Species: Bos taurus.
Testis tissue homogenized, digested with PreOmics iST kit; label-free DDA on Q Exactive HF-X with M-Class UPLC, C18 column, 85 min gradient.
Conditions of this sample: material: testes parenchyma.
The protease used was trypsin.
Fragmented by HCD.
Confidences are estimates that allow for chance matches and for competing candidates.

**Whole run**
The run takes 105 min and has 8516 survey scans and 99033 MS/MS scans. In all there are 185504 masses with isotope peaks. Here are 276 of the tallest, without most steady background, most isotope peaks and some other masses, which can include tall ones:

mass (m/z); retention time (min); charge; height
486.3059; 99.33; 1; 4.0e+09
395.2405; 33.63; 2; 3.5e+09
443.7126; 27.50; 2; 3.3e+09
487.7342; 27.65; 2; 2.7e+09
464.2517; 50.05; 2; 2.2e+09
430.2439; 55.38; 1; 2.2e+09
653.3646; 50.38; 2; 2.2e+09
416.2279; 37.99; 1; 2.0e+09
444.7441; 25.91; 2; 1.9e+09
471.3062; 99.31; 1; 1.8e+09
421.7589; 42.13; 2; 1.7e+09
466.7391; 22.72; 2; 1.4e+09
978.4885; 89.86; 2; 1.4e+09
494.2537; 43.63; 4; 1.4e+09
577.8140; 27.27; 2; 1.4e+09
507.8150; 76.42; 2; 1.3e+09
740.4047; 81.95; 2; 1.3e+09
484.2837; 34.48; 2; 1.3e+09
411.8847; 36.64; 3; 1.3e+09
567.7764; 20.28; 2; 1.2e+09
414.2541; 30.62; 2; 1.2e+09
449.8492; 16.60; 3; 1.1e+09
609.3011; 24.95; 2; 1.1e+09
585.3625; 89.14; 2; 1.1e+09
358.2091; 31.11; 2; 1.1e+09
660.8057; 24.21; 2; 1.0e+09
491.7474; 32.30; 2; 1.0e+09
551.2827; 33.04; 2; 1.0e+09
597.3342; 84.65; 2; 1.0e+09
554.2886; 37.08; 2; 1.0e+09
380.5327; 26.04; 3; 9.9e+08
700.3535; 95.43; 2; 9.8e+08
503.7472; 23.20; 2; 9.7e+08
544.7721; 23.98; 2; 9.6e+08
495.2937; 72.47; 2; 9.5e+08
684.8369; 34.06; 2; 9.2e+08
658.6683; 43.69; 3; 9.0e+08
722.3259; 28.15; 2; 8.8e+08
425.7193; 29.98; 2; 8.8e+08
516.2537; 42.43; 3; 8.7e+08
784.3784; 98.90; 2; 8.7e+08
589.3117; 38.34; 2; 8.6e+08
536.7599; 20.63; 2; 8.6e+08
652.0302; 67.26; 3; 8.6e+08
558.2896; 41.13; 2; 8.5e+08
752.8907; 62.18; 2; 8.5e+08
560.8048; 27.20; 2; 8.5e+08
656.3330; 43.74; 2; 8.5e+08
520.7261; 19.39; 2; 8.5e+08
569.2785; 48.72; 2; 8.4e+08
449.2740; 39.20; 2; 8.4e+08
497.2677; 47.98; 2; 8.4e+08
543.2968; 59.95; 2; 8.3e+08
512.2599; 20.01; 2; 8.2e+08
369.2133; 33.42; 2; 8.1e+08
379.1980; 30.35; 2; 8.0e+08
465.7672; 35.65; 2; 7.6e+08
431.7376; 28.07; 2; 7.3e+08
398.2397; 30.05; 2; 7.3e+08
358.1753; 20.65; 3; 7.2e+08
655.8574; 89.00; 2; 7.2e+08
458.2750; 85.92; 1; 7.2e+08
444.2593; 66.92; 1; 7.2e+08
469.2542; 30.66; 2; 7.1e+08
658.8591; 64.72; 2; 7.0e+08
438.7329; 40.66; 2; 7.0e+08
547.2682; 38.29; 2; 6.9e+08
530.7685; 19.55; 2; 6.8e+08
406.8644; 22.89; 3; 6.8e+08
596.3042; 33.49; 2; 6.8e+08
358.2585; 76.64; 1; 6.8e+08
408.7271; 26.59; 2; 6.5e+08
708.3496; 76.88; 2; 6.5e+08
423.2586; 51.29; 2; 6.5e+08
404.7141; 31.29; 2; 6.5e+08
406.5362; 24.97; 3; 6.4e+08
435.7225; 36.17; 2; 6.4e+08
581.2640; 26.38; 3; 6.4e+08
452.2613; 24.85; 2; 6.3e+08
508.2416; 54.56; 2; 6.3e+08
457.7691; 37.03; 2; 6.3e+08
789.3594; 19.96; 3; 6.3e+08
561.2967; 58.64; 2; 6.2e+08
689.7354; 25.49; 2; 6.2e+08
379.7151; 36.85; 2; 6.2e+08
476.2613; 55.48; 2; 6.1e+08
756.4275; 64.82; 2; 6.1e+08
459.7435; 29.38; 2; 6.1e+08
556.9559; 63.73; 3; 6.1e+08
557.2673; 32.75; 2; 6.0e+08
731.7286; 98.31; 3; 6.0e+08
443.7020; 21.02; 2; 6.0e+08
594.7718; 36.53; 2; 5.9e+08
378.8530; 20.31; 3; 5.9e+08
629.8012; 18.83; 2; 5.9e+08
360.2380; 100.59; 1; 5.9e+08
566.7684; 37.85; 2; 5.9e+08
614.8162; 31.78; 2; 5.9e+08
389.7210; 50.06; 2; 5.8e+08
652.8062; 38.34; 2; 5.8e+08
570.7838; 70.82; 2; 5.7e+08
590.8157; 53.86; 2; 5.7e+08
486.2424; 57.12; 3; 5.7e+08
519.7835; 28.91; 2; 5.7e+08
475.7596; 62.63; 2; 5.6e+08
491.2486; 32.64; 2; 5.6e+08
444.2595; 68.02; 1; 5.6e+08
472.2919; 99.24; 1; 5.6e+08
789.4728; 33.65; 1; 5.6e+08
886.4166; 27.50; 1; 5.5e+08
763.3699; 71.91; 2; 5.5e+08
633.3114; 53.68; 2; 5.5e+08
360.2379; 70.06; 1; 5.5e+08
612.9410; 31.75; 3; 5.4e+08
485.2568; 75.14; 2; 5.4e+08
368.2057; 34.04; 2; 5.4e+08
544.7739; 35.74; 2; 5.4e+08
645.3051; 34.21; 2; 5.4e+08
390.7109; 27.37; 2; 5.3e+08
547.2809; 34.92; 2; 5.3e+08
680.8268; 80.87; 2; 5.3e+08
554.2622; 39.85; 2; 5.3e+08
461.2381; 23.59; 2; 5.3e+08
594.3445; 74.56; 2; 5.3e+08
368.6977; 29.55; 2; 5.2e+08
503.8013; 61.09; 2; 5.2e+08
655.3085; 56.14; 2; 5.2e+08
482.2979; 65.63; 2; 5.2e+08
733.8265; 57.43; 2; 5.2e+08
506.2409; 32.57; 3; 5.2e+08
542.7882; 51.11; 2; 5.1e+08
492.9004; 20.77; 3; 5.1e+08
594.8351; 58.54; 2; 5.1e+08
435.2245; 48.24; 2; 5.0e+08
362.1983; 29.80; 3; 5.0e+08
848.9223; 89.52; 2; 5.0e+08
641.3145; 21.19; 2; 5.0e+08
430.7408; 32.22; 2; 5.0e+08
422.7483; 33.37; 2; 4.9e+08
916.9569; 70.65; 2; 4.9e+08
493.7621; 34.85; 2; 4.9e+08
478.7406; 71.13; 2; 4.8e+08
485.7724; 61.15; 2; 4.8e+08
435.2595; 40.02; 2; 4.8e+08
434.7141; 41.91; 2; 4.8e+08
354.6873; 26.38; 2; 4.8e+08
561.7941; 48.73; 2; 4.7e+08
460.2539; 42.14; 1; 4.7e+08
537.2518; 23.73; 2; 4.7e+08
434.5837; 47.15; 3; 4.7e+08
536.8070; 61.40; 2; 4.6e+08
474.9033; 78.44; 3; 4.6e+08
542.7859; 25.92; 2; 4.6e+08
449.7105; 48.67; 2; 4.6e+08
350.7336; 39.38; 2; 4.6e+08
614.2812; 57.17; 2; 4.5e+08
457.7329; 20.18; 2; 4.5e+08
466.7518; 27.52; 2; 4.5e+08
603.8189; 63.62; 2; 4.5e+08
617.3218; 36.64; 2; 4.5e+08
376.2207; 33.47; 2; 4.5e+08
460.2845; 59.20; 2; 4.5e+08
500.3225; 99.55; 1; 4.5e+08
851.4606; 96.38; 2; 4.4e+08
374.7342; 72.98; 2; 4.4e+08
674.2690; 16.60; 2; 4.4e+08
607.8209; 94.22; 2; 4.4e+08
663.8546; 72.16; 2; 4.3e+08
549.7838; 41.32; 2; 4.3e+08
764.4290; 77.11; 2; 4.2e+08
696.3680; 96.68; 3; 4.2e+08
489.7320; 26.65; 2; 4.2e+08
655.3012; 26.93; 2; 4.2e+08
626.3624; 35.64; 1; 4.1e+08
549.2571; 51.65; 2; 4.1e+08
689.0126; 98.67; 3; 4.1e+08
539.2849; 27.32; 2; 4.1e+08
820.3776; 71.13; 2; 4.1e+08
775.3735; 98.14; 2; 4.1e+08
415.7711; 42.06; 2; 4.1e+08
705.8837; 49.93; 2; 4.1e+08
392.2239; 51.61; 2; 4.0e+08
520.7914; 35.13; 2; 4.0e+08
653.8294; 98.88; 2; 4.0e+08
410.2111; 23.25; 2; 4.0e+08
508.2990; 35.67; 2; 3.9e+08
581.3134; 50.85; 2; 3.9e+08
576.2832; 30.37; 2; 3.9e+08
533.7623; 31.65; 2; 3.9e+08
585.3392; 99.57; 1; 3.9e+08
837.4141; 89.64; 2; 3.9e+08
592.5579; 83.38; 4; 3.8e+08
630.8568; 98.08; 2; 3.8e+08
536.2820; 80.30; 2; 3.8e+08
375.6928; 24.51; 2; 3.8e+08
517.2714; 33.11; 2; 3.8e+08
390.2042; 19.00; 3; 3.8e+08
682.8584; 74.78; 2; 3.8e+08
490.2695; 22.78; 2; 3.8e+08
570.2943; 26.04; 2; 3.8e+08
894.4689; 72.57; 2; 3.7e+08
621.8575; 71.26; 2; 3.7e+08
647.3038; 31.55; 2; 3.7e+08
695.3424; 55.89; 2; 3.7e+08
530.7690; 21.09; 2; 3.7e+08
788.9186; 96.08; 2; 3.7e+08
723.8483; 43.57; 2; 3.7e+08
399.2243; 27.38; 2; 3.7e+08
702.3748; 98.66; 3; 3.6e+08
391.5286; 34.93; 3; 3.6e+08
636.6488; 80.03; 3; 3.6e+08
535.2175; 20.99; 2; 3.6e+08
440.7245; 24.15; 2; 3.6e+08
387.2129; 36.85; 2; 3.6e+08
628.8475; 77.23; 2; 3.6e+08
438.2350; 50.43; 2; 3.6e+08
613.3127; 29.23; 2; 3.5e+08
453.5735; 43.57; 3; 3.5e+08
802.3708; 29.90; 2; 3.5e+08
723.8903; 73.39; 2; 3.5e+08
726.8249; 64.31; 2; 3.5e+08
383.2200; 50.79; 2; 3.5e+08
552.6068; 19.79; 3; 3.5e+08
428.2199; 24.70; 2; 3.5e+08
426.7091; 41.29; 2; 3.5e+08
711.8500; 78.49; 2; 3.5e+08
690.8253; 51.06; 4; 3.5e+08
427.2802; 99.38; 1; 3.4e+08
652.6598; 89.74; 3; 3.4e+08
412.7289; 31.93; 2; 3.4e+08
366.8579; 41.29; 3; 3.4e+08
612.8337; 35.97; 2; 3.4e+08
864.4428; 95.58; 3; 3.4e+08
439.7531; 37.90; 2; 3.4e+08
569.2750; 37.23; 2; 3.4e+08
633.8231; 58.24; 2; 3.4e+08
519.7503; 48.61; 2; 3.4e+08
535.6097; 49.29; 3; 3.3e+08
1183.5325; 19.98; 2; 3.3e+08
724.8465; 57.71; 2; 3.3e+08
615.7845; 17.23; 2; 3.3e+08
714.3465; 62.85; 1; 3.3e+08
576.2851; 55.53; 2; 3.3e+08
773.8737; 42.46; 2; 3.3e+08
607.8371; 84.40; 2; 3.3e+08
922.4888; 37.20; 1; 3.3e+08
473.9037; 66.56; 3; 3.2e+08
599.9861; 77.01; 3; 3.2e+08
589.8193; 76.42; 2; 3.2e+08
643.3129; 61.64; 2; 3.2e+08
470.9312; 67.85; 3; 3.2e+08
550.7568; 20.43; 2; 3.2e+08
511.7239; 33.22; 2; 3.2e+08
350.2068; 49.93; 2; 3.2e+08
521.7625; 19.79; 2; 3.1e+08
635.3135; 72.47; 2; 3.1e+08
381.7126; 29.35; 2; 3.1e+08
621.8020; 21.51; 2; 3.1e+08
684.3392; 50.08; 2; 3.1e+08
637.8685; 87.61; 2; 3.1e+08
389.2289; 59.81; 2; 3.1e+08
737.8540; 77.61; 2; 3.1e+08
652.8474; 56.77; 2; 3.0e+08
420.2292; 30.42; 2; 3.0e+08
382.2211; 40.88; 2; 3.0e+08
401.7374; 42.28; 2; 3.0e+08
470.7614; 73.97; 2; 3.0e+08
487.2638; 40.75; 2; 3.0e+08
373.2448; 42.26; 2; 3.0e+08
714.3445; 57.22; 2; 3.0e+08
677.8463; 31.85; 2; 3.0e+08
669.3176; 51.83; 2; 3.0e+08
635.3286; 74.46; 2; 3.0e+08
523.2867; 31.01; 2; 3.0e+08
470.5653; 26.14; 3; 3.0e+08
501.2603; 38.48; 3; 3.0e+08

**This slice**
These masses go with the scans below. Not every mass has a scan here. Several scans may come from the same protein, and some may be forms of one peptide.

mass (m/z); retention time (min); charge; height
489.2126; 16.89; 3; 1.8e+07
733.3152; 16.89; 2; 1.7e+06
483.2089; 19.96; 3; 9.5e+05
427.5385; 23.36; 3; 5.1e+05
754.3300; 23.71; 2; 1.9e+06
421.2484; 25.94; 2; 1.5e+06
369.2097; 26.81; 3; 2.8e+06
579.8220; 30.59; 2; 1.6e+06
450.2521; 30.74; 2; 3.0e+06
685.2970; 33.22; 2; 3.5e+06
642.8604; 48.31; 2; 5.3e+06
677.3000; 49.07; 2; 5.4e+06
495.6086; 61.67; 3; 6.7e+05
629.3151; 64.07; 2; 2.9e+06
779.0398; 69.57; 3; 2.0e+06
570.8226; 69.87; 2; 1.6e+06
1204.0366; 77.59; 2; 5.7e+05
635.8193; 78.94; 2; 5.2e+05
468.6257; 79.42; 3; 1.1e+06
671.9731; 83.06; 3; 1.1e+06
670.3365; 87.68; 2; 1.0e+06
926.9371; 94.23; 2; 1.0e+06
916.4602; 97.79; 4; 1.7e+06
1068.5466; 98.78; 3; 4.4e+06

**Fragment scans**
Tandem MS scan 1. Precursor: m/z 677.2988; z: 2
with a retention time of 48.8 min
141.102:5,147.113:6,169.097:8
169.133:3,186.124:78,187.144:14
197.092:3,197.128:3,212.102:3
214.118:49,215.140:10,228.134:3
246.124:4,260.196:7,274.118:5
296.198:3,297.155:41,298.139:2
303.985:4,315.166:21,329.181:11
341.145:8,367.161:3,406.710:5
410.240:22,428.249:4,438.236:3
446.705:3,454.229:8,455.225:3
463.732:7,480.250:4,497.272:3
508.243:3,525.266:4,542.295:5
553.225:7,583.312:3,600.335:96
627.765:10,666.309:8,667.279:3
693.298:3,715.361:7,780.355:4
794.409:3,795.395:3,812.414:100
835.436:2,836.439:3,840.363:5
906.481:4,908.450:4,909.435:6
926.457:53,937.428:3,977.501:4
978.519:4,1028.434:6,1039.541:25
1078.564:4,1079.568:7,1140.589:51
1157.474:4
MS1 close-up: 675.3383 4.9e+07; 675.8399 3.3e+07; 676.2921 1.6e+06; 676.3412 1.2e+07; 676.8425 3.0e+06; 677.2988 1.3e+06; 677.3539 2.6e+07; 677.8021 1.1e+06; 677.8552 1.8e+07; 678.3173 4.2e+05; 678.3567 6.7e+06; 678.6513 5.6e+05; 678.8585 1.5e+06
First choice: VPEGMFGTC[+57.0215]AER, high
From: LOC515676 protein (LOC515676, A6QPB8)
Fragment ions: {"169.133": "a(2)", "197.128": "b(2)", "627.765": "y(11)^2+", "693.298": "y(6)", "840.363": "y(7)", "1028.434": "y(9)", "1157.474": "y(10)"}
Further peaks fit a co-eluting peptide: NVTLNPDPNEIK (2+), giving y(1) 147.113, b(2) 214.118, y(2) 260.196, b(3) 315.166, b(4) 428.249, b(5) 542.295, y(5) 600.335, y(6) 715.361, y(7) 812.414, y(8) 926.457, y(9) 1039.541, y(10) 1140.589

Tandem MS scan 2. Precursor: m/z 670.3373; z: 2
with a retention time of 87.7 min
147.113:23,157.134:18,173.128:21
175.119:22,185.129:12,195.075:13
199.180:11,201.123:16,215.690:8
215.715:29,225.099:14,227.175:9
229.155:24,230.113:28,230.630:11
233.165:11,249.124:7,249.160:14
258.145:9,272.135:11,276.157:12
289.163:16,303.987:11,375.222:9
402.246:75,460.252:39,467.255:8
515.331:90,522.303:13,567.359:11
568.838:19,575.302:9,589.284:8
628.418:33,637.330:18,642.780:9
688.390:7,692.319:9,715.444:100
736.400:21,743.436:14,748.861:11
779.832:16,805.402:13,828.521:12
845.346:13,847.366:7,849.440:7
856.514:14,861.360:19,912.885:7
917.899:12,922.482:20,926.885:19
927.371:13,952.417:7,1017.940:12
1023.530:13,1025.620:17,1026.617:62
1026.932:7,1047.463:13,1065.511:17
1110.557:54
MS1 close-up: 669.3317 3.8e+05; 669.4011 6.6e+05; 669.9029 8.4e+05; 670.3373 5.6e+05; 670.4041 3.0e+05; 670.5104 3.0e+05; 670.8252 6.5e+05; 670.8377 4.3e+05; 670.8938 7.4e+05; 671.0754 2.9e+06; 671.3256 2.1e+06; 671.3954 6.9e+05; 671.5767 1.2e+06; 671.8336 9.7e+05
First choice: TQSTWVDSFLR, very high
From: E3 UFM1-protein ligase 1 (UFL1, A1A4I9)
Fragment ions: {"175.119": "y(1)", "230.113": "b(2)", "522.303": "y(4)", "637.330": "y(5)", "736.400": "y(6)", "922.482": "y(7)", "1023.530": "y(8)", "1110.557": "y(9)"}

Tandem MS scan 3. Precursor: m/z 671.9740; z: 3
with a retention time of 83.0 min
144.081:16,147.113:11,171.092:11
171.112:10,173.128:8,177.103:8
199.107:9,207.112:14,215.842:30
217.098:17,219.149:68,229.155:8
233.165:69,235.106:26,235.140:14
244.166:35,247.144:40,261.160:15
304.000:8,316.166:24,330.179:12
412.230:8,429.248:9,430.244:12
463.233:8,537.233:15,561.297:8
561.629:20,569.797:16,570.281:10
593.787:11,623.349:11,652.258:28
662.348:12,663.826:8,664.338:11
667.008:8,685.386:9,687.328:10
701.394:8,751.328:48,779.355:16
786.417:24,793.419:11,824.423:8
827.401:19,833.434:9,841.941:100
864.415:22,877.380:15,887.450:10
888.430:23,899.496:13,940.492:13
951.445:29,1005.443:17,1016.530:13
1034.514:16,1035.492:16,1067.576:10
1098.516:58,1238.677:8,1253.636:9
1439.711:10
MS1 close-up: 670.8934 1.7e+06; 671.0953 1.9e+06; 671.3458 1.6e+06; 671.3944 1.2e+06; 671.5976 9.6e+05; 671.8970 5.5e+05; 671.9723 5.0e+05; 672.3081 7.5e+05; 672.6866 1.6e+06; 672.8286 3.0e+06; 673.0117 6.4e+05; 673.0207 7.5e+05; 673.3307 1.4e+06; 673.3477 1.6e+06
First choice: FINDC[+57.0215]TDLFSELM[+15.9949]HQK, high
From: E3 UFM1-protein ligase 1 (UFL1, A1A4I9)
Fragment ions: {"147.113": "y(1)", "233.165": "a(2)", "261.160": "b(2)", "412.230": "y(3)", "824.423": "y(7)-64", "877.380": "y(14)^2+", "888.430": "y(7)", "1035.492": "y(8)"}

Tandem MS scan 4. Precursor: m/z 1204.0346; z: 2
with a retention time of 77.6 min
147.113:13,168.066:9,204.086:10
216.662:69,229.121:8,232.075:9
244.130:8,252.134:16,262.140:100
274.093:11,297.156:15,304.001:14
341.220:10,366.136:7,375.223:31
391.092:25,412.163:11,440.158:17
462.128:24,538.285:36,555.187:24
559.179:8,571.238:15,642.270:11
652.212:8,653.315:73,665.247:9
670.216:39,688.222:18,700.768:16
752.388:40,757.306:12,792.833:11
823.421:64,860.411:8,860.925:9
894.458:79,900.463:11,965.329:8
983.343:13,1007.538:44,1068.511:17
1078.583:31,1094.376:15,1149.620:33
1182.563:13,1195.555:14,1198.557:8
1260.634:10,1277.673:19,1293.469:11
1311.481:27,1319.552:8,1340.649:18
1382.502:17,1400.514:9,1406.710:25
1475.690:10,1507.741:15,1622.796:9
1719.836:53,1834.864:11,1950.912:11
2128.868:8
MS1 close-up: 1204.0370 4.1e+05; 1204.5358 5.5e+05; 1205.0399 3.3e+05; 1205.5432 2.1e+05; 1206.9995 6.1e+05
First choice: EPAC[+57.0215]DDPDTEQAALAAVDYIN[+0.9840]K, very high
From: Alpha-2-HS-glycoprotein (AHSG, P12763)
Fragment ions: {"147.113": "y(1)", "232.075": "internal AC[+57.0215]", "244.130": "y(2)-18", "262.140": "y(2)", "375.223": "y(3)", "391.092": "internal C[+57.0215]DD", "440.158": "b(4)-18", "462.128": "internal AC[+57.0215]DD", "538.285": "y(4)", "555.187": "b(5)-18", "559.179": "internal PAC[+57.0215]DD", "571.238": "internal PDTEQ", "642.270": "internal PDTEQA", "653.315": "y(5)", "670.216": "b(6)-18", "688.222": "b(6)", "752.388": "y(6)", "823.421": "y(7)", "860.411": "y(16)^2+", "894.458": "y(8)", "983.343": "b(9)-18", "1007.538": "y(9)", "1078.583": "y(10)", "1149.620": "y(11)", "1260.634": "y(12)-17", "1277.673": "y(12)", "1311.481": "b(12)-18", "1382.502": "b(13)-18", "1400.514": "b(13)", "1406.710": "y(13)", "1507.741": "y(14)", "1622.796": "y(15)", "1719.836": "y(16)", "1834.864": "y(17)", "2128.868": "b(20)-17"}

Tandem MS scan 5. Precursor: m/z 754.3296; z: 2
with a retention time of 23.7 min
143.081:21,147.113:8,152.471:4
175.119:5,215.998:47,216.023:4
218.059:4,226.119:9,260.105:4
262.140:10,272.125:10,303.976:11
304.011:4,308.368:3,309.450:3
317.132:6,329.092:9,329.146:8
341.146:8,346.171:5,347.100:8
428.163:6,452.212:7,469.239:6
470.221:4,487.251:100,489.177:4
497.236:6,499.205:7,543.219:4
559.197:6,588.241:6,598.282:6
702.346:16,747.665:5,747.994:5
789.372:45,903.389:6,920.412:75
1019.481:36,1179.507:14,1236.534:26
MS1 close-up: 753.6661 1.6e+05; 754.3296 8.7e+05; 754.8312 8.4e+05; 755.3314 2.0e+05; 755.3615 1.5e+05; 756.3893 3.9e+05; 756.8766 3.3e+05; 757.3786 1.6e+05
First choice: AAEGC[+57.0215]VMSSQPQDK, very high
From: Transforming growth factor beta receptor type 3 (TGFBR3, E1B9H5)
Fragment ions: {"143.081": "b(2)", "147.113": "y(1)", "218.059": "internal GC[+57.0215]", "226.119": "internal QP", "260.105": "internal C[+57.0215]V", "262.140": "y(2)", "272.125": "b(3)", "329.092": "internal EGC[+57.0215]-18", "329.146": "b(4)", "341.146": "internal PQD", "347.100": "internal EGC[+57.0215]", "469.239": "y(4)-18", "470.221": "y(4)-17", "487.251": "y(4)", "489.177": "b(5)", "588.241": "b(6)", "598.282": "y(5)-17", "702.346": "y(6)", "789.372": "y(7)", "903.389": "y(8)-17", "920.412": "y(8)", "1019.481": "y(9)", "1179.507": "y(10)", "1236.534": "y(11)"}

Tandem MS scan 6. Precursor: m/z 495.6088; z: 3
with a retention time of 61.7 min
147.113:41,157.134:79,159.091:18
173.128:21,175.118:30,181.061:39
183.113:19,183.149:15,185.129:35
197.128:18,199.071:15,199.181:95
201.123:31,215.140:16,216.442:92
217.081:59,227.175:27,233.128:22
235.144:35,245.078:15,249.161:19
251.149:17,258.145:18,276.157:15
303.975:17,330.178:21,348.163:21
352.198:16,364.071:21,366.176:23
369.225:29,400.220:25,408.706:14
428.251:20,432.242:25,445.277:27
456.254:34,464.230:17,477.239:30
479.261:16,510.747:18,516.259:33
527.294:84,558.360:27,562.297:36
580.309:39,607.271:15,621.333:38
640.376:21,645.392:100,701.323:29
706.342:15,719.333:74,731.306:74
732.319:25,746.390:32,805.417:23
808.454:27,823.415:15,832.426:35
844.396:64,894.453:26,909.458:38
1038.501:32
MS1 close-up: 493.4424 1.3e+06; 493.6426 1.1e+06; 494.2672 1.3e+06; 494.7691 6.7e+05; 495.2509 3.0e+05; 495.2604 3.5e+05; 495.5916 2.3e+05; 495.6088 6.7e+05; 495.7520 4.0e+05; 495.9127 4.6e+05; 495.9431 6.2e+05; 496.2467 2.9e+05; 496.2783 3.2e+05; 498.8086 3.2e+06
First choice: EVHLTPYSLQAVK, very high
From: Replication factor C subunit 1 (RFC1, A0A3Q1N5S1)
Fragment ions: {"147.113": "y(1)", "201.123": "a(2)", "330.178": "b(6)-18^2+", "348.163": "b(3)-18", "352.198": "internal HLT", "366.176": "b(3)", "400.220": "internal SLQA", "428.251": "y(4)-17", "445.277": "y(4)", "464.230": "b(8)^2+", "479.261": "b(4)", "558.360": "y(5)", "562.297": "b(5)-18", "580.309": "b(5)", "645.392": "y(6)", "808.454": "y(7)"}
Further peaks fit a co-eluting peptide: SWRADDILASPPR (3+), giving y(1) 175.118, y(3) 369.225, y(4) 456.254, y(5) 527.294, y(6) 640.376, b(6) 731.306, b(7) 844.396

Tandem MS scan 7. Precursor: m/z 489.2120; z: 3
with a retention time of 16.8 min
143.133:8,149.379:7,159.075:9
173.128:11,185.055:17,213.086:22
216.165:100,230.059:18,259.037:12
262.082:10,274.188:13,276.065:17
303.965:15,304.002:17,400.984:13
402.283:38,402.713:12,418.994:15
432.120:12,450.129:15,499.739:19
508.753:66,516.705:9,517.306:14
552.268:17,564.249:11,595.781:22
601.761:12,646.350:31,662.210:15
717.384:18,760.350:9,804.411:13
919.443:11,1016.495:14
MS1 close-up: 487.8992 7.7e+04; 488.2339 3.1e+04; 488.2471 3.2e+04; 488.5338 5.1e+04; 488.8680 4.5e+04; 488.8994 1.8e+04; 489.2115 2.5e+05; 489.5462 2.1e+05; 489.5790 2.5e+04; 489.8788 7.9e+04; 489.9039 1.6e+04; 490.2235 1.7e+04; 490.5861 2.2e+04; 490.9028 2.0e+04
First choice: C[+57.0215]DSSPDSAEDVRK, very high
From: Alpha-2-HS-glycoprotein (AHSG, P12763)
Fragment ions: {"159.075": "internal SA", "213.086": "internal PD", "276.065": "b(2)", "402.283": "y(3)", "402.713": "y(7)^2+", "432.120": "b(4)-18", "450.129": "b(4)", "499.739": "y(9)-18^2+", "508.753": "y(9)^2+", "517.306": "y(4)", "552.268": "y(10)^2+", "595.781": "y(11)^2+", "646.350": "y(5)", "662.210": "b(6)", "717.384": "y(6)", "804.411": "y(7)", "919.443": "y(8)", "1016.495": "y(9)"}

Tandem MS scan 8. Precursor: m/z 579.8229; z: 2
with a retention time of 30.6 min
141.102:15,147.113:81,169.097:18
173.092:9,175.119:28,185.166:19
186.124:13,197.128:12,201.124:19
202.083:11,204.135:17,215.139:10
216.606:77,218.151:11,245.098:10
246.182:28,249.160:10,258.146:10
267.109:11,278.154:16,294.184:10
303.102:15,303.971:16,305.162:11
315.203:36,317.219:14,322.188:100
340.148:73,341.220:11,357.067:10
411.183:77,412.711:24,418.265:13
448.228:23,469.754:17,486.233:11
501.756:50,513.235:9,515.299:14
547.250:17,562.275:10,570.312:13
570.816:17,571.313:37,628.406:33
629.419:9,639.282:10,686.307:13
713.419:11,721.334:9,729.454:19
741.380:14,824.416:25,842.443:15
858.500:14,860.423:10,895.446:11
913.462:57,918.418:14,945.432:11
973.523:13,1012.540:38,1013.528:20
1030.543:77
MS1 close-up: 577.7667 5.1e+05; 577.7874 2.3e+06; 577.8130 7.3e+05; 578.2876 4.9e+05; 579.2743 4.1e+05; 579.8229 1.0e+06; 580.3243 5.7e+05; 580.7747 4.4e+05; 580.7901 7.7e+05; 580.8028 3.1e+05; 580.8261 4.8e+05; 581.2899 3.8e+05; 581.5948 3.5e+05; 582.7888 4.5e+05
First choice: KGDETPLTAVK, very high
From: Bromodomain-containing protein 8 (BRD8, A0AAA9SZ35)
Fragment ions: {"147.113": "y(1)", "169.097": "b(2)-17", "173.092": "internal TA", "186.124": "b(2)", "197.128": "internal LT-18", "215.139": "internal LT", "246.182": "y(2)", "317.219": "y(3)", "412.711": "b(8)-18^2+", "418.265": "y(4)", "448.228": "b(9)-18^2+", "513.235": "b(5)-18", "570.816": "parent-18^2+", "571.313": "parent-17^2+", "628.406": "y(6)", "729.454": "y(7)", "741.380": "b(7)", "824.416": "b(8)-18", "858.500": "y(8)", "895.446": "b(9)-18", "913.462": "b(9)", "973.523": "y(9)", "1012.540": "b(10)", "1030.543": "y(10)"}

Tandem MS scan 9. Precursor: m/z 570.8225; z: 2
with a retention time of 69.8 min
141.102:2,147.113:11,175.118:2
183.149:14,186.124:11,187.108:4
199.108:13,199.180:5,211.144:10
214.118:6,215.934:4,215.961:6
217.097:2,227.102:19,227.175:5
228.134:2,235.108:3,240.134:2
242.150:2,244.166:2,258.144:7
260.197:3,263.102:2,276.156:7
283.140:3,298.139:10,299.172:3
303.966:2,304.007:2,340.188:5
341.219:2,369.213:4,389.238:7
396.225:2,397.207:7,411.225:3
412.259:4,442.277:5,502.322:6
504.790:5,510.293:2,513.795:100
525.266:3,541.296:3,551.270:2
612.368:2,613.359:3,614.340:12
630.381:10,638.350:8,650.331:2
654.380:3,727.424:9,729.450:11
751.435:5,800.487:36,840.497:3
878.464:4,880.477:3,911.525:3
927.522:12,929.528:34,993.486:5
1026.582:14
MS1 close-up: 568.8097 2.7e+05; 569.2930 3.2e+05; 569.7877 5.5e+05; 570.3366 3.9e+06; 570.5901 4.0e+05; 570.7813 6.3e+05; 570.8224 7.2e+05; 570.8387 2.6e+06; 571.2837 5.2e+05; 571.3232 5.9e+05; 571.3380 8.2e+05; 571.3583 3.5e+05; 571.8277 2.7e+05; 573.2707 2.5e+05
First choice: NVSLLGDGPLR, very high
From: Proline, glutamate and leucine rich protein 1 (PELP1, E1BDV5)
Fragment ions: {"175.118": "y(1)", "186.124": "a(2)", "214.118": "b(2)", "283.140": "b(3)-18", "396.225": "b(4)-18", "397.207": "b(4)-17", "442.277": "y(4)", "504.790": "y(10)-18^2+", "510.293": "b(5)-17", "513.795": "y(10)^2+", "727.424": "y(7)", "840.497": "y(8)", "927.522": "y(9)", "1026.582": "y(10)"}
Further peaks fit a co-eluting peptide: LPEAVQLIEK (2+), giving y(1) 147.113, b(2) 211.144, y(2) 276.156, b(3) 340.188, y(3) 389.238, b(4) 411.225, y(4) 502.322, y(5) 630.381, b(6) 638.350, y(6) 729.450, b(7) 751.435, y(7) 800.487, y(8) 929.528

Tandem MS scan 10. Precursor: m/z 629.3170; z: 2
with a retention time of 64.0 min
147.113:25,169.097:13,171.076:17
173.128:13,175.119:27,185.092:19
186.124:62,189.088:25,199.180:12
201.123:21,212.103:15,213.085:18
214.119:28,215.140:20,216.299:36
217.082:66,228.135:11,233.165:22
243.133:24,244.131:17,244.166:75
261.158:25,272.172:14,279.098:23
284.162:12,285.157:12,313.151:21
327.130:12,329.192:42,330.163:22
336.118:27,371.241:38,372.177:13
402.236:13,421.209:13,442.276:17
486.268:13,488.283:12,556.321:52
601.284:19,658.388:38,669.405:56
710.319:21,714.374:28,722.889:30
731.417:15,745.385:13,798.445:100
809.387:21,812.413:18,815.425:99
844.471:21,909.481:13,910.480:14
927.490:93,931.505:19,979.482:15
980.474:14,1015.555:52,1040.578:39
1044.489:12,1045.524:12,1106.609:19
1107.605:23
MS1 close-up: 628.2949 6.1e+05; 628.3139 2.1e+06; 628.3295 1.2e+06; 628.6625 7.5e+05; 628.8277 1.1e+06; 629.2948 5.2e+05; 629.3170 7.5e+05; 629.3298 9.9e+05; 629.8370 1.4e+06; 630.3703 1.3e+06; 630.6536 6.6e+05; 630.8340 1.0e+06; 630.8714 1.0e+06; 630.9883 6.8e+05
First choice: DPNSWGLNLNK, high
From: Glutathione reductase (GSR, E1BKZ1)
Fragment ions: {"147.113": "y(1)", "185.092": "a(2)", "213.085": "b(2)", "244.131": "y(2)-17", "261.158": "y(2)", "327.130": "b(3)", "488.283": "y(4)", "658.388": "y(6)", "844.471": "y(7)", "931.505": "y(8)", "979.482": "b(9)-18", "1045.524": "y(9)"}
Further peaks fit a co-eluting peptide: TDLEELNLGPR (2+), giving y(1) 175.119, b(2) 217.082, y(2) 272.172, y(3) 329.192, y(4) 442.276, y(5) 556.321, y(6) 669.405, y(7) 798.445, y(8) 927.490, y(9) 1040.578

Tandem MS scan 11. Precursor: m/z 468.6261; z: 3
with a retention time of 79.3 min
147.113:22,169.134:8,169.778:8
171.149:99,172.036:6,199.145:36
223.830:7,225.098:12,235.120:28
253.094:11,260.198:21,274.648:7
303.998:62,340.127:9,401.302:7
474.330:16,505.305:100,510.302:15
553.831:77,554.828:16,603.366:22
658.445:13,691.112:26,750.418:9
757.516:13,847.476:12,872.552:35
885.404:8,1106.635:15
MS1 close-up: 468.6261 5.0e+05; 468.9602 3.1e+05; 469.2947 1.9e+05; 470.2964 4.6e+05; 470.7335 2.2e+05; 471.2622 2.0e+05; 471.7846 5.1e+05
First choice: VVVPHDVALTILK, very high
From: Heat shock protein family A (Hsp70) member 12B (HSPA12B, A0A3Q1MFK9)
Fragment ions: {"147.113": "y(1)", "171.149": "a(2)", "199.145": "b(2)", "225.098": "internal HD-28", "235.120": "internal PH", "253.094": "internal HD", "260.198": "y(2)", "474.330": "y(4)", "505.305": "y(9)^2+", "553.831": "y(10)^2+", "603.366": "y(11)^2+", "658.445": "y(6)", "757.516": "y(7)", "872.552": "y(8)", "1106.635": "y(10)"}

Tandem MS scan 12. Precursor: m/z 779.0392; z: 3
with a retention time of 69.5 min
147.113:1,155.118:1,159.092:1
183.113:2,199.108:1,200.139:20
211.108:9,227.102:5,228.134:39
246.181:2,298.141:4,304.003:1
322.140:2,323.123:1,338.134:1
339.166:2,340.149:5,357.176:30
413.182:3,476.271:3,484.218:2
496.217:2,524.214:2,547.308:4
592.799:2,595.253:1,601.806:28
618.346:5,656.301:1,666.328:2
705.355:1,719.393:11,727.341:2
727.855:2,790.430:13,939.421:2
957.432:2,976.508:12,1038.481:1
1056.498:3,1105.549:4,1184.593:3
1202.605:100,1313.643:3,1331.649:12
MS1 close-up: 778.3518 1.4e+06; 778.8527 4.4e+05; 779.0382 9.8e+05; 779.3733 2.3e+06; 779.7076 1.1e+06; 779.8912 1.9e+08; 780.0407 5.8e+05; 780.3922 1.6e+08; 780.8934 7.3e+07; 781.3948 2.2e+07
First choice: EPEEVQGSTDVALSVKC[+57.0215]DNEK via the M+1 peak, low
From: Transforming growth factor beta receptor type 3 (TGFBR3, E1B9H5), if the peptide is right
Fragment ions: {"147.113": "y(1)", "199.108": "a(2)", "227.102": "b(2)", "338.134": "b(3)-18", "939.421": "b(9)-18", "957.432": "b(9)"}

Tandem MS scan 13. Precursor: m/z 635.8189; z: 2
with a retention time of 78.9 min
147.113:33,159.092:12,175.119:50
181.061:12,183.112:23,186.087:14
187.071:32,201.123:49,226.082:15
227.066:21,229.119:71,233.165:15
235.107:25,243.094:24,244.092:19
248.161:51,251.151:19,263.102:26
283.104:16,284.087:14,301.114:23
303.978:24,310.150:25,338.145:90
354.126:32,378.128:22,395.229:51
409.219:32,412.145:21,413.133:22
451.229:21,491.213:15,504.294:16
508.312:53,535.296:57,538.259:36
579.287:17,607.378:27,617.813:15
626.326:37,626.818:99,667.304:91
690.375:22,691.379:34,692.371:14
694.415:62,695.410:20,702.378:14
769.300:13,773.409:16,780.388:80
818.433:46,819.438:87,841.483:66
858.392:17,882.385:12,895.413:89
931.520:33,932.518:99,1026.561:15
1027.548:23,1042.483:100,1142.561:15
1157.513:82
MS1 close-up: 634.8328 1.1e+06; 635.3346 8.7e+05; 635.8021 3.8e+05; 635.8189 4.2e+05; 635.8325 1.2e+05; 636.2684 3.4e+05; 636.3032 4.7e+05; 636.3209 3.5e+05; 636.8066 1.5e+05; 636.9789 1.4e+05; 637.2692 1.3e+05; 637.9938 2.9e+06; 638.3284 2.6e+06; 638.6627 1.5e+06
First choice: QDGQ[+0.9840]FSVLFTK, very high
From: Alpha-2-HS-glycoprotein (AHSG, P12763)
Fragment ions: {"147.113": "y(1)", "226.082": "b(2)-18", "227.066": "b(2)-17", "244.092": "b(2)", "248.161": "y(2)", "283.104": "b(3)-18", "284.087": "b(3)-17", "301.114": "b(3)", "395.229": "y(3)", "412.145": "b(4)-18", "413.133": "b(4)-17", "508.312": "y(4)", "607.378": "y(5)", "626.818": "parent-18^2+", "694.415": "y(6)", "841.483": "y(7)", "858.392": "b(8)-18", "1027.548": "y(9)", "1142.561": "y(10)"}

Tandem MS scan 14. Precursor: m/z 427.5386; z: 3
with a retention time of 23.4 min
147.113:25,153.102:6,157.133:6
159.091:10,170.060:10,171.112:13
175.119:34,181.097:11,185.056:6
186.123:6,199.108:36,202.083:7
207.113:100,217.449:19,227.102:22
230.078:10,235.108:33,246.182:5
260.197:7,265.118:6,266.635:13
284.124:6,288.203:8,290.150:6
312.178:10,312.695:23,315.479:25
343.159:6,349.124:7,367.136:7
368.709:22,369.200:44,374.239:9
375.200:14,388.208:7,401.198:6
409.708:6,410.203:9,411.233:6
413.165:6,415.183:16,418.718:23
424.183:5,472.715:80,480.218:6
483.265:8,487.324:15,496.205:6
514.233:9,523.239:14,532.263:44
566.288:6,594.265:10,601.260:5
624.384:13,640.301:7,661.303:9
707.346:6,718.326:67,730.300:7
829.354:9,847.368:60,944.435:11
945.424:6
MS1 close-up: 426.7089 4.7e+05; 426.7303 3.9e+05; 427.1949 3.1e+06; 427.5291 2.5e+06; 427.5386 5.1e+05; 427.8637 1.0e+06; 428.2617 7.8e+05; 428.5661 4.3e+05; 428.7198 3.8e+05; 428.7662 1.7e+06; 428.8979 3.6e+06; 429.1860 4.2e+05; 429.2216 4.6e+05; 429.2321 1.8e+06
First choice: WEGGDPGVAHQK, very low
From: Heat shock protein family A (Hsp70) member 12B (HSPA12B, A0A3Q1MFK9), if the peptide is right
Fragment ions: {"147.113": "y(1)", "159.091": "W immonium", "368.709": "y(7)^2+", "483.265": "y(4)"}
Further peaks fit a co-eluting peptide: AYTPEGEYGHR (3+), giving y(1) 175.119, b(2) 235.108, y(2) 312.178, y(3) 369.200, y(4) 532.263, y(5) 661.303, y(6) 718.326, y(7) 847.368

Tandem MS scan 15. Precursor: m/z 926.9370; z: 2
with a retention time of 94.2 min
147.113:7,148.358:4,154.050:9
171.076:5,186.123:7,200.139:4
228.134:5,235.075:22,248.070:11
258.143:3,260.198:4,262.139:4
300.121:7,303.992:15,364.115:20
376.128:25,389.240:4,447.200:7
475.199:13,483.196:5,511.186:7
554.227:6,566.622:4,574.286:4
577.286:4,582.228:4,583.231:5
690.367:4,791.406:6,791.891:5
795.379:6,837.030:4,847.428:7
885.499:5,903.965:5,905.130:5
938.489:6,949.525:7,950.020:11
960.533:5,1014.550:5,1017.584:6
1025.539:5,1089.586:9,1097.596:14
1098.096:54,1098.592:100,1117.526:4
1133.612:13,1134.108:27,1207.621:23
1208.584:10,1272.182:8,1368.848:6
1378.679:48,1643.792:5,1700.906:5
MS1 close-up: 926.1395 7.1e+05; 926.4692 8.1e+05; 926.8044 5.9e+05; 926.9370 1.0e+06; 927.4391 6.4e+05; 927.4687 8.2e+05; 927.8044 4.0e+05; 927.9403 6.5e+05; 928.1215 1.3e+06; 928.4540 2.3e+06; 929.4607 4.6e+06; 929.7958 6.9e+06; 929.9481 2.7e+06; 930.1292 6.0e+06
First choice: SC[+57.0215]QVPDLDFTISLDDK, very high
From: LOC515676 protein (LOC515676, A6QPB8)
Fragment ions: {"147.113": "y(1)", "248.070": "b(2)", "262.139": "y(2)", "376.128": "b(3)", "447.200": "a(4)", "475.199": "b(4)", "577.286": "y(5)", "690.367": "y(6)", "791.406": "y(7)", "938.489": "y(8)", "1378.679": "y(12)"}

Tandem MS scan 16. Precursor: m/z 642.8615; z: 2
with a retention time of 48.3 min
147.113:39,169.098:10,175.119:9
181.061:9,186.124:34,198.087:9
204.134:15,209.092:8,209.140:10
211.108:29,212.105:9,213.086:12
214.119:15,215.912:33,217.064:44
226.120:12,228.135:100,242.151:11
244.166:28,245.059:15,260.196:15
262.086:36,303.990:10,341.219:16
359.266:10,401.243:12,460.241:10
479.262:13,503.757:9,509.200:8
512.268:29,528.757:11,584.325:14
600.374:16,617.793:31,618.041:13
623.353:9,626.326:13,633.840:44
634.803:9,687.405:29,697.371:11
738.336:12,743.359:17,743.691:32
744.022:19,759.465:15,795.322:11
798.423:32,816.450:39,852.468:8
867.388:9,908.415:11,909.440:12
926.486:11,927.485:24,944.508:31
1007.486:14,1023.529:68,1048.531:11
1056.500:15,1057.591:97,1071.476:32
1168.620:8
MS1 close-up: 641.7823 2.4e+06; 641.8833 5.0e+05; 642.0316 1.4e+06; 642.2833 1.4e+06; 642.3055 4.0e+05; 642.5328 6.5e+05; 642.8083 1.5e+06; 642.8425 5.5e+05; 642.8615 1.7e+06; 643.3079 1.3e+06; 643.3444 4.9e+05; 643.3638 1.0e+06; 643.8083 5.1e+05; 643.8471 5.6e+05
First choice: VQLQESGPSLVK, very high
From: Ig-like domain-containing protein (G3N148)
Fragment ions: {"147.113": "y(1)", "211.108": "b(2)-17", "228.135": "b(2)", "341.219": "b(3)", "359.266": "y(3)", "584.325": "y(11)-18^2+", "600.374": "y(6)", "687.405": "y(7)", "816.450": "y(8)", "909.440": "b(9)-17", "927.485": "y(9)-17", "944.508": "y(9)", "1057.591": "y(10)", "1168.620": "y(11)-17"}

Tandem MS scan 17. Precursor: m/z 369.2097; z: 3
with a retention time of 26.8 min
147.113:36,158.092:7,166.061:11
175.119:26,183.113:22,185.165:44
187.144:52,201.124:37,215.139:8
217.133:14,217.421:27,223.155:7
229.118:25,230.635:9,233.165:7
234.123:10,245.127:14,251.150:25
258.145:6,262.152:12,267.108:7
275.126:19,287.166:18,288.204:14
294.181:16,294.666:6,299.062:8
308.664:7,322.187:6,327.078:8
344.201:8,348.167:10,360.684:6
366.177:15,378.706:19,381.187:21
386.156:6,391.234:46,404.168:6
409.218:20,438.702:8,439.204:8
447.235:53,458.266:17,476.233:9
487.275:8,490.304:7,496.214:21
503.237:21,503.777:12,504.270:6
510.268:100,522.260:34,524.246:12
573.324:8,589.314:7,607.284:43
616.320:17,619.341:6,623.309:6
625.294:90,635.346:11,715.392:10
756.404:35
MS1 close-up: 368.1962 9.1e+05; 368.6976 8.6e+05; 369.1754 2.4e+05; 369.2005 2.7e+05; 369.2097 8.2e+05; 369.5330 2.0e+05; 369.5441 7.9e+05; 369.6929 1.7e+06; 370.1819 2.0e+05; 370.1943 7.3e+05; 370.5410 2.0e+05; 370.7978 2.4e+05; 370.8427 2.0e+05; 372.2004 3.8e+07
First choice: VIHHEVPFK, very high
From: Transforming growth factor beta receptor type 3 (TGFBR3, E1B9H5)
Fragment ions: {"147.113": "y(1)", "185.165": "a(2)", "294.181": "y(2)", "308.664": "b(5)^2+", "348.167": "internal HEV-18", "366.177": "internal HEV", "378.706": "y(6)^2+", "386.156": "internal HHE-18", "391.234": "y(3)", "404.168": "internal HHE", "447.235": "y(7)^2+", "487.275": "b(4)", "490.304": "y(4)", "503.237": "internal HHEV", "503.777": "y(8)^2+", "616.320": "b(5)", "619.341": "y(5)", "715.392": "b(6)", "756.404": "y(6)"}

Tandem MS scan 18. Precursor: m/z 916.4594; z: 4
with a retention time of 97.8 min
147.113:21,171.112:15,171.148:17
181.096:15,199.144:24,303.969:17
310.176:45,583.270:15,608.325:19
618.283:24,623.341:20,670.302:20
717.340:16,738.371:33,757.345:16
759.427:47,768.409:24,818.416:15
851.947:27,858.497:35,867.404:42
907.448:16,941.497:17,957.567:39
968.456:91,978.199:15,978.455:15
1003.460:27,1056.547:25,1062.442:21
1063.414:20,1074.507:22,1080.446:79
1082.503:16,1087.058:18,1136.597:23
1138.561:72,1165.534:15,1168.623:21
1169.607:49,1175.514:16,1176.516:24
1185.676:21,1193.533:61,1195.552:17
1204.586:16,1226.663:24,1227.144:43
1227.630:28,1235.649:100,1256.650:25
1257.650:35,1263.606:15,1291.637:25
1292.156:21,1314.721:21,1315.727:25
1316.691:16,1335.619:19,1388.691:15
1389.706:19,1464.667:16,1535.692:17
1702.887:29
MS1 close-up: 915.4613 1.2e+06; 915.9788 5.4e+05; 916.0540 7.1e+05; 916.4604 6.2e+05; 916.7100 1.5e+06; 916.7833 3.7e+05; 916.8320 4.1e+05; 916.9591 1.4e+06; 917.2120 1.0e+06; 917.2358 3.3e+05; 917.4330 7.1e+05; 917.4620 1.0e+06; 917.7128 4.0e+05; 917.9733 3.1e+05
First choice: EDSKLDYDNIPTVVFSHPPIGTVGLTEDEAIYK, high
From: Glutathione reductase (GSR, E1BKZ1)
Fragment ions: {"147.113": "y(1)", "171.112": "internal IG", "171.148": "internal VV-28", "199.144": "internal VV", "310.176": "y(2)", "623.341": "y(5)", "670.302": "b(6)-18", "738.371": "y(6)", "851.947": "y(16)^2+", "867.404": "y(7)", "968.456": "y(8)", "1062.442": "b(9)-18", "1063.414": "b(9)-17", "1080.446": "b(9)", "1087.058": "y(20)^2+", "1136.597": "y(21)^2+", "1138.561": "y(10)", "1165.534": "a(10)", "1175.514": "b(10)-18", "1193.533": "b(10)", "1204.586": "b(22)-18^2+", "1235.649": "y(23)^2+", "1291.637": "b(24)^2+", "1389.706": "b(26)-18^2+", "1702.887": "y(16)"}

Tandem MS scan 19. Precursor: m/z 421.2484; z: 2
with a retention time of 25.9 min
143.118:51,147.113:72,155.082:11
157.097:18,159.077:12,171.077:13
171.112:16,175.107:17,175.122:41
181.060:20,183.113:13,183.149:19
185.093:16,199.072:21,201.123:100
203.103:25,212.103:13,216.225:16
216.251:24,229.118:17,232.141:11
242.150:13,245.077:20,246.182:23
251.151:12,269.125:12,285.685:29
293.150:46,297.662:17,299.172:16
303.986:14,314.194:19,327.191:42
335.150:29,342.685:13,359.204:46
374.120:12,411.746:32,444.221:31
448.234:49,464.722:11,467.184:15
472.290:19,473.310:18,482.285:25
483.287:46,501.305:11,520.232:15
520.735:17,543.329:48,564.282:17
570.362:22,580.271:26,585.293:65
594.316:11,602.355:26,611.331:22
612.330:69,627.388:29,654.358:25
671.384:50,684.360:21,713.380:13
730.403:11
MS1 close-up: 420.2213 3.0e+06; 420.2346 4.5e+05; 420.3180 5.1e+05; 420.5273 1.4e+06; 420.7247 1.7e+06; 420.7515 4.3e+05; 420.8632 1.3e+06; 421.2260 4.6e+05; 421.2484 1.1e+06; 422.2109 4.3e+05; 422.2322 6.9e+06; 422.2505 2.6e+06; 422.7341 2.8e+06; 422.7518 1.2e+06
First choice: AVQALPSR, very high
From: Syntaxin-16 (STX16, A0AAA9TZC1)
Fragment ions: {"143.118": "a(2)", "171.112": "b(2)", "175.122": "y(1)", "299.172": "b(3)", "327.191": "y(6)-18^2+", "359.204": "y(3)", "472.290": "y(4)", "483.287": "b(5)", "543.329": "y(5)", "654.358": "y(6)-17", "671.384": "y(6)"}

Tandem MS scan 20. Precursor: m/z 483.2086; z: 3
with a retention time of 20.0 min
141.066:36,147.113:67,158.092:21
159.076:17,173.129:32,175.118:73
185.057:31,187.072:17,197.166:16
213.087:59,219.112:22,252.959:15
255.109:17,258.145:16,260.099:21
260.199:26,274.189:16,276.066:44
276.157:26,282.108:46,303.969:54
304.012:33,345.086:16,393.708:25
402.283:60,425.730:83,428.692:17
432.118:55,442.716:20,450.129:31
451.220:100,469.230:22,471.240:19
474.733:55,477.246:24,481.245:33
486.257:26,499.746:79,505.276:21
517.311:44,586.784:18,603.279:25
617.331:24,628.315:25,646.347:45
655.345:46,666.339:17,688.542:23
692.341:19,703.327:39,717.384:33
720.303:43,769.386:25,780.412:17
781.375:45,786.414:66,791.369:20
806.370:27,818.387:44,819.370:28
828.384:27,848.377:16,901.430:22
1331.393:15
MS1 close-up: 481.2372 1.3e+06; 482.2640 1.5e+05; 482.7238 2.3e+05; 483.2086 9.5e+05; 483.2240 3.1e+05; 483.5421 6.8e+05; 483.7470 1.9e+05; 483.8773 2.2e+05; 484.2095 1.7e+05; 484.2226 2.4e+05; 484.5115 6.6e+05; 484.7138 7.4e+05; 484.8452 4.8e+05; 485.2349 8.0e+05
Relative to scan 7, the neutral mass is about 18.01 Da lighter. Shared peaks include scan 7's b(2), b(4), y(3), y(4), y(5) and y(6). Shifted by that mass, divided by the ion's charge: scan 7's y(7) to 786.414, y(7)^2+ to 393.708, y(8) to 901.430, y(9)^2+ to 499.746, y(11)^2+ to 586.784.
First choice: C[+57.0215]DSSPDS[-18.0106]AEDVRK, high
From: Alpha-2-HS-glycoprotein (AHSG, P12763)
Fragment ions: {"147.113": "y(1)", "276.066": "b(2)", "282.108": "internal PDS[-18.0106]", "345.086": "b(3)-18", "393.708": "y(7)^2+", "402.283": "y(3)", "432.118": "b(4)-18", "442.716": "y(8)-17^2+", "450.129": "b(4)", "451.220": "y(8)^2+", "499.746": "y(9)^2+", "517.311": "y(4)", "586.784": "y(11)^2+", "646.347": "y(5)", "717.384": "y(6)", "769.386": "y(7)-17", "786.414": "y(7)", "901.430": "y(8)"}

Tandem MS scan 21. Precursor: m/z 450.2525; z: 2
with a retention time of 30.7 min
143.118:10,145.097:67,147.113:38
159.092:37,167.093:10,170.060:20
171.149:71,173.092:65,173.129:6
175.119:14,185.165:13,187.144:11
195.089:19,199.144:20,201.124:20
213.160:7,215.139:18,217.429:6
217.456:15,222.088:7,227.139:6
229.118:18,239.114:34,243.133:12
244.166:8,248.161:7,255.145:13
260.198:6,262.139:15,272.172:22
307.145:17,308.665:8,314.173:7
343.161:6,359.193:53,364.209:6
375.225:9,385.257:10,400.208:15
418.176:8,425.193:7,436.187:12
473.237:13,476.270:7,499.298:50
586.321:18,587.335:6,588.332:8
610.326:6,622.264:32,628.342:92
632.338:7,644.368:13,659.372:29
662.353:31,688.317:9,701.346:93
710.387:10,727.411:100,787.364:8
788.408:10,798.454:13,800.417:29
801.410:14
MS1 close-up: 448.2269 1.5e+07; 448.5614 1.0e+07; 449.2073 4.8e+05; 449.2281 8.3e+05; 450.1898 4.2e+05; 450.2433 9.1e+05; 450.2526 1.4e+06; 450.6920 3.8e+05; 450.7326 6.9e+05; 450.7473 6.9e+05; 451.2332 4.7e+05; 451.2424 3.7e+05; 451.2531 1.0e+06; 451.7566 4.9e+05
First choice: TAVENLPR, very high
From: E3 ubiquitin-protein ligase RNF181 (RNF181, Q3T0W3)
Fragment ions: {"145.097": "a(2)", "173.092": "b(2)", "175.119": "y(1)", "244.166": "a(3)", "255.145": "y(2)-17", "272.172": "y(2)", "343.161": "internal VEN", "364.209": "y(6)^2+", "385.257": "y(3)", "499.298": "y(4)", "610.326": "b(6)-18", "710.387": "y(6)-17", "727.411": "y(6)", "798.454": "y(7)"}
Further peaks fit a co-eluting peptide: THWTLDK (2+), giving y(1) 147.113, b(2) 239.114, y(2) 262.139, y(3) 375.225, b(3) 425.193, y(4) 476.270, y(5) 662.353

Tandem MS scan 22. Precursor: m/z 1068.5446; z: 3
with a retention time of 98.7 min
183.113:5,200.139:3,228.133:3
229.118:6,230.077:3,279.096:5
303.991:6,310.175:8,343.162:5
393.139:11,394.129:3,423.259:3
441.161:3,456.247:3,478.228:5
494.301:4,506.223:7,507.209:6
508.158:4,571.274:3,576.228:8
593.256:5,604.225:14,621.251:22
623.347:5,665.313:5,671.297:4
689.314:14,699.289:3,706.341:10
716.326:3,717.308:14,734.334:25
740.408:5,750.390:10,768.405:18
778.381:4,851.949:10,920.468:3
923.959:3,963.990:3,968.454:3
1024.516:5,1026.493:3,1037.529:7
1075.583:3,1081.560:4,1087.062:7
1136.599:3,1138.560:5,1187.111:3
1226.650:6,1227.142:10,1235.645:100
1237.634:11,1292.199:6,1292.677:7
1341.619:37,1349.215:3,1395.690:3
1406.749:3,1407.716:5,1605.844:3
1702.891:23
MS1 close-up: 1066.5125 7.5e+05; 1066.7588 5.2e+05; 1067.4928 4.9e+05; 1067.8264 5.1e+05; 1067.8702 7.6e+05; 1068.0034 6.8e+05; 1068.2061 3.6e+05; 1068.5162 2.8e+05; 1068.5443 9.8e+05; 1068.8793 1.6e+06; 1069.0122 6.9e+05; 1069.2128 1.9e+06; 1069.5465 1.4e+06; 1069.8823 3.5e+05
Relative to scan 18, the neutral mass is about 459.20 Da lighter. Recurring here: that scan's y(5), y(8), y(10), y(16), y(16)^2+, y(20)^2+, y(21)^2+ and y(23)^2+. Moved by the same mass: that scan's b(9) to 621.251 (b(5) here), b(10) to 734.334 (b(6) here).
First choice: LDYDNIPTVVFSHPPIGTVGLTEDEAIYK, very high
From: Glutathione reductase (GSR, E1BKZ1)
Fragment ions: {"200.139": "internal NI-28", "228.133": "internal NI", "229.118": "b(2)", "230.077": "internal DN", "279.096": "internal DY", "310.175": "y(2)", "343.162": "internal DNI", "393.139": "internal YDN", "423.259": "y(3)", "494.301": "y(4)", "506.223": "internal YDNI", "507.209": "b(4)", "593.256": "a(5)", "604.225": "b(5)-17", "621.251": "b(5)", "623.347": "y(5)", "706.341": "a(6)", "716.326": "b(6)-18", "717.308": "b(6)-17", "734.334": "b(6)", "851.949": "y(16)^2+", "920.468": "y(17)^2+", "963.990": "y(18)^2+", "968.454": "y(8)", "1024.516": "b(19)-18^2+", "1037.529": "y(19)^2+", "1081.560": "y(9)", "1087.062": "y(20)^2+", "1136.599": "y(21)^2+", "1138.560": "y(10)", "1187.111": "y(22)^2+", "1226.650": "y(23)-18^2+", "1227.142": "y(23)-17^2+", "1235.645": "y(23)^2+", "1237.634": "y(11)", "1292.199": "y(24)^2+", "1349.215": "y(25)^2+", "1395.690": "y(13)", "1406.749": "y(26)^2+", "1605.844": "y(15)", "1702.891": "y(16)"}

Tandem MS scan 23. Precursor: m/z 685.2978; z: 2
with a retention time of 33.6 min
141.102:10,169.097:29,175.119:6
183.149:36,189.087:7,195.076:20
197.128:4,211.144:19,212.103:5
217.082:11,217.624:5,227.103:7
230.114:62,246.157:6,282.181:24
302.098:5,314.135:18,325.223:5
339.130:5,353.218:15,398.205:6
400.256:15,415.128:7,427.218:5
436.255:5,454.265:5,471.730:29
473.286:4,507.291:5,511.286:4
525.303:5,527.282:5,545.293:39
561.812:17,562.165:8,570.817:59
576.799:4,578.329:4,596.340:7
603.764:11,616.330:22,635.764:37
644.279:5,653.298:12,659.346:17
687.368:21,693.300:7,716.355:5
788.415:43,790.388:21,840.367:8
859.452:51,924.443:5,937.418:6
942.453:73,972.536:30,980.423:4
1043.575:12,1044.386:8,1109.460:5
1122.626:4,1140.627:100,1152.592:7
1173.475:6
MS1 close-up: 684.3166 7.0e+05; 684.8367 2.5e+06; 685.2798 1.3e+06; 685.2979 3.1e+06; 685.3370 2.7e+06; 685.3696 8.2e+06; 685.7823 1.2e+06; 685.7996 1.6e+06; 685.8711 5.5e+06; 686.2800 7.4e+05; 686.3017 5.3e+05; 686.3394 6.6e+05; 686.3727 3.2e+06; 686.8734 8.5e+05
Compared with scan 1, this peptide measures about 16.00 Da heavier. The peaks in common include scan 1's b(2), y(6) and y(7). Shifted by that mass, divided by the ion's charge: that scan's y(10) to 1173.475, y(11)^2+ to 635.764.
First choice: VPEGM[+15.9949]FGTC[+57.0215]AER, high
From: LOC515676 protein (LOC515676, A6QPB8)
Fragment ions: {"175.119": "y(1)", "197.128": "b(2)", "603.764": "y(11)-64^2+", "635.764": "y(11)^2+", "653.298": "parent-64^2+", "693.300": "y(6)", "840.367": "y(7)", "980.423": "y(9)-64", "1173.475": "y(10)"}
Further peaks fit a co-eluting peptide: TQPALATAAPATEK (2+), giving b(2) 230.114, b(4) 398.205, b(5) 511.286, y(5) 545.293, y(6) 616.330, y(7) 687.368, y(8) 788.415, y(9) 859.452, y(10) 972.536, y(11) 1043.575, y(12) 1140.627

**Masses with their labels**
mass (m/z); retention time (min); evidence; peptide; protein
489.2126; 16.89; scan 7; C[+57.0215]DSSPDSAEDVRK; AHSG
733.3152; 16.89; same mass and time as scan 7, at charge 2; C[+57.0215]DSSPDSAEDVRK; AHSG
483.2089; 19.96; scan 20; C[+57.0215]DSSPDS[-18.0106]AEDVRK; AHSG
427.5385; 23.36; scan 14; WEGGDPGVAHQK (only a guess); HSPA12B, if the peptide is right
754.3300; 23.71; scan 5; AAEGC[+57.0215]VMSSQPQDK; TGFBR3
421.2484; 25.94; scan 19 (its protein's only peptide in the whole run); AVQALPSR; STX16 (rests on one peptide)
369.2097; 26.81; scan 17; VIHHEVPFK; TGFBR3
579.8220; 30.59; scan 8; KGDETPLTAVK; BRD8
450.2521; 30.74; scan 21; TAVENLPR; RNF181
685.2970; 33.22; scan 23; VPEGM[+15.9949]FGTC[+57.0215]AER; LOC515676 protein (A6QPB8)
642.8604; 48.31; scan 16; VQLQESGPSLVK; Ig-like domain-containing protein (G3N148)
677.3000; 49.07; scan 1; VPEGMFGTC[+57.0215]AER; LOC515676 protein (A6QPB8)
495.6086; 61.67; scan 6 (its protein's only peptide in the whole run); EVHLTPYSLQAVK; RFC1 (rests on one peptide)
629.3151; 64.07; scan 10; DPNSWGLNLNK; GSR
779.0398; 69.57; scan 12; EPEEVQGSTDVALSVKC[+57.0215]DNEK via the M+1 peak (only a guess); TGFBR3, if the peptide is right
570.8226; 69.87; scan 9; NVSLLGDGPLR; PELP1
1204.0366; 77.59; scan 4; EPAC[+57.0215]DDPDTEQAALAAVDYIN[+0.9840]K; AHSG
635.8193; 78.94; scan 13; QDGQ[+0.9840]FSVLFTK; AHSG
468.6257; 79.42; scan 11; VVVPHDVALTILK; HSPA12B
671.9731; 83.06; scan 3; FINDC[+57.0215]TDLFSELM[+15.9949]HQK; UFL1
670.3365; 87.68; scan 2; TQSTWVDSFLR; UFL1
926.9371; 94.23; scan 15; SC[+57.0215]QVPDLDFTISLDDK; LOC515676 protein (A6QPB8)
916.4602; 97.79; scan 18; EDSKLDYDNIPTVVFSHPPIGTVGLTEDEAIYK; GSR
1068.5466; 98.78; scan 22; LDYDNIPTVVFSHPPIGTVGLTEDEAIYK; GSR

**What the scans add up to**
- Scans 1, 15 and 23: 2 peptides of LOC515676 protein (LOC515676, A6QPB8). These scans cover residues 391-402 and 423-438 of its 438 residues.
- Scans 2 and 3: 2 peptides of E3 UFM1-protein ligase 1 (UFL1, A1A4I9). These scans cover residues 252-262 and 368-383 of its 792 residues.
- Scans 4, 7, 13 and 20: 3 peptides of Alpha-2-HS-glycoprotein (AHSG, P12763). These scans cover residues 29-50 and 121-144 of its 359 residues.
- Scans 5 and 17: 2 peptides of Transforming growth factor beta receptor type 3 (TGFBR3, E1B9H5). These scans cover residues 226-239 and 761-769 of its 856 residues. Scan 12 may belong here too.
- Scans 10, 18 and 22: 3 peptides of Glutathione reductase (GSR, E1BKZ1). These scans cover residues 333-343 and 399-431 of its 519 residues.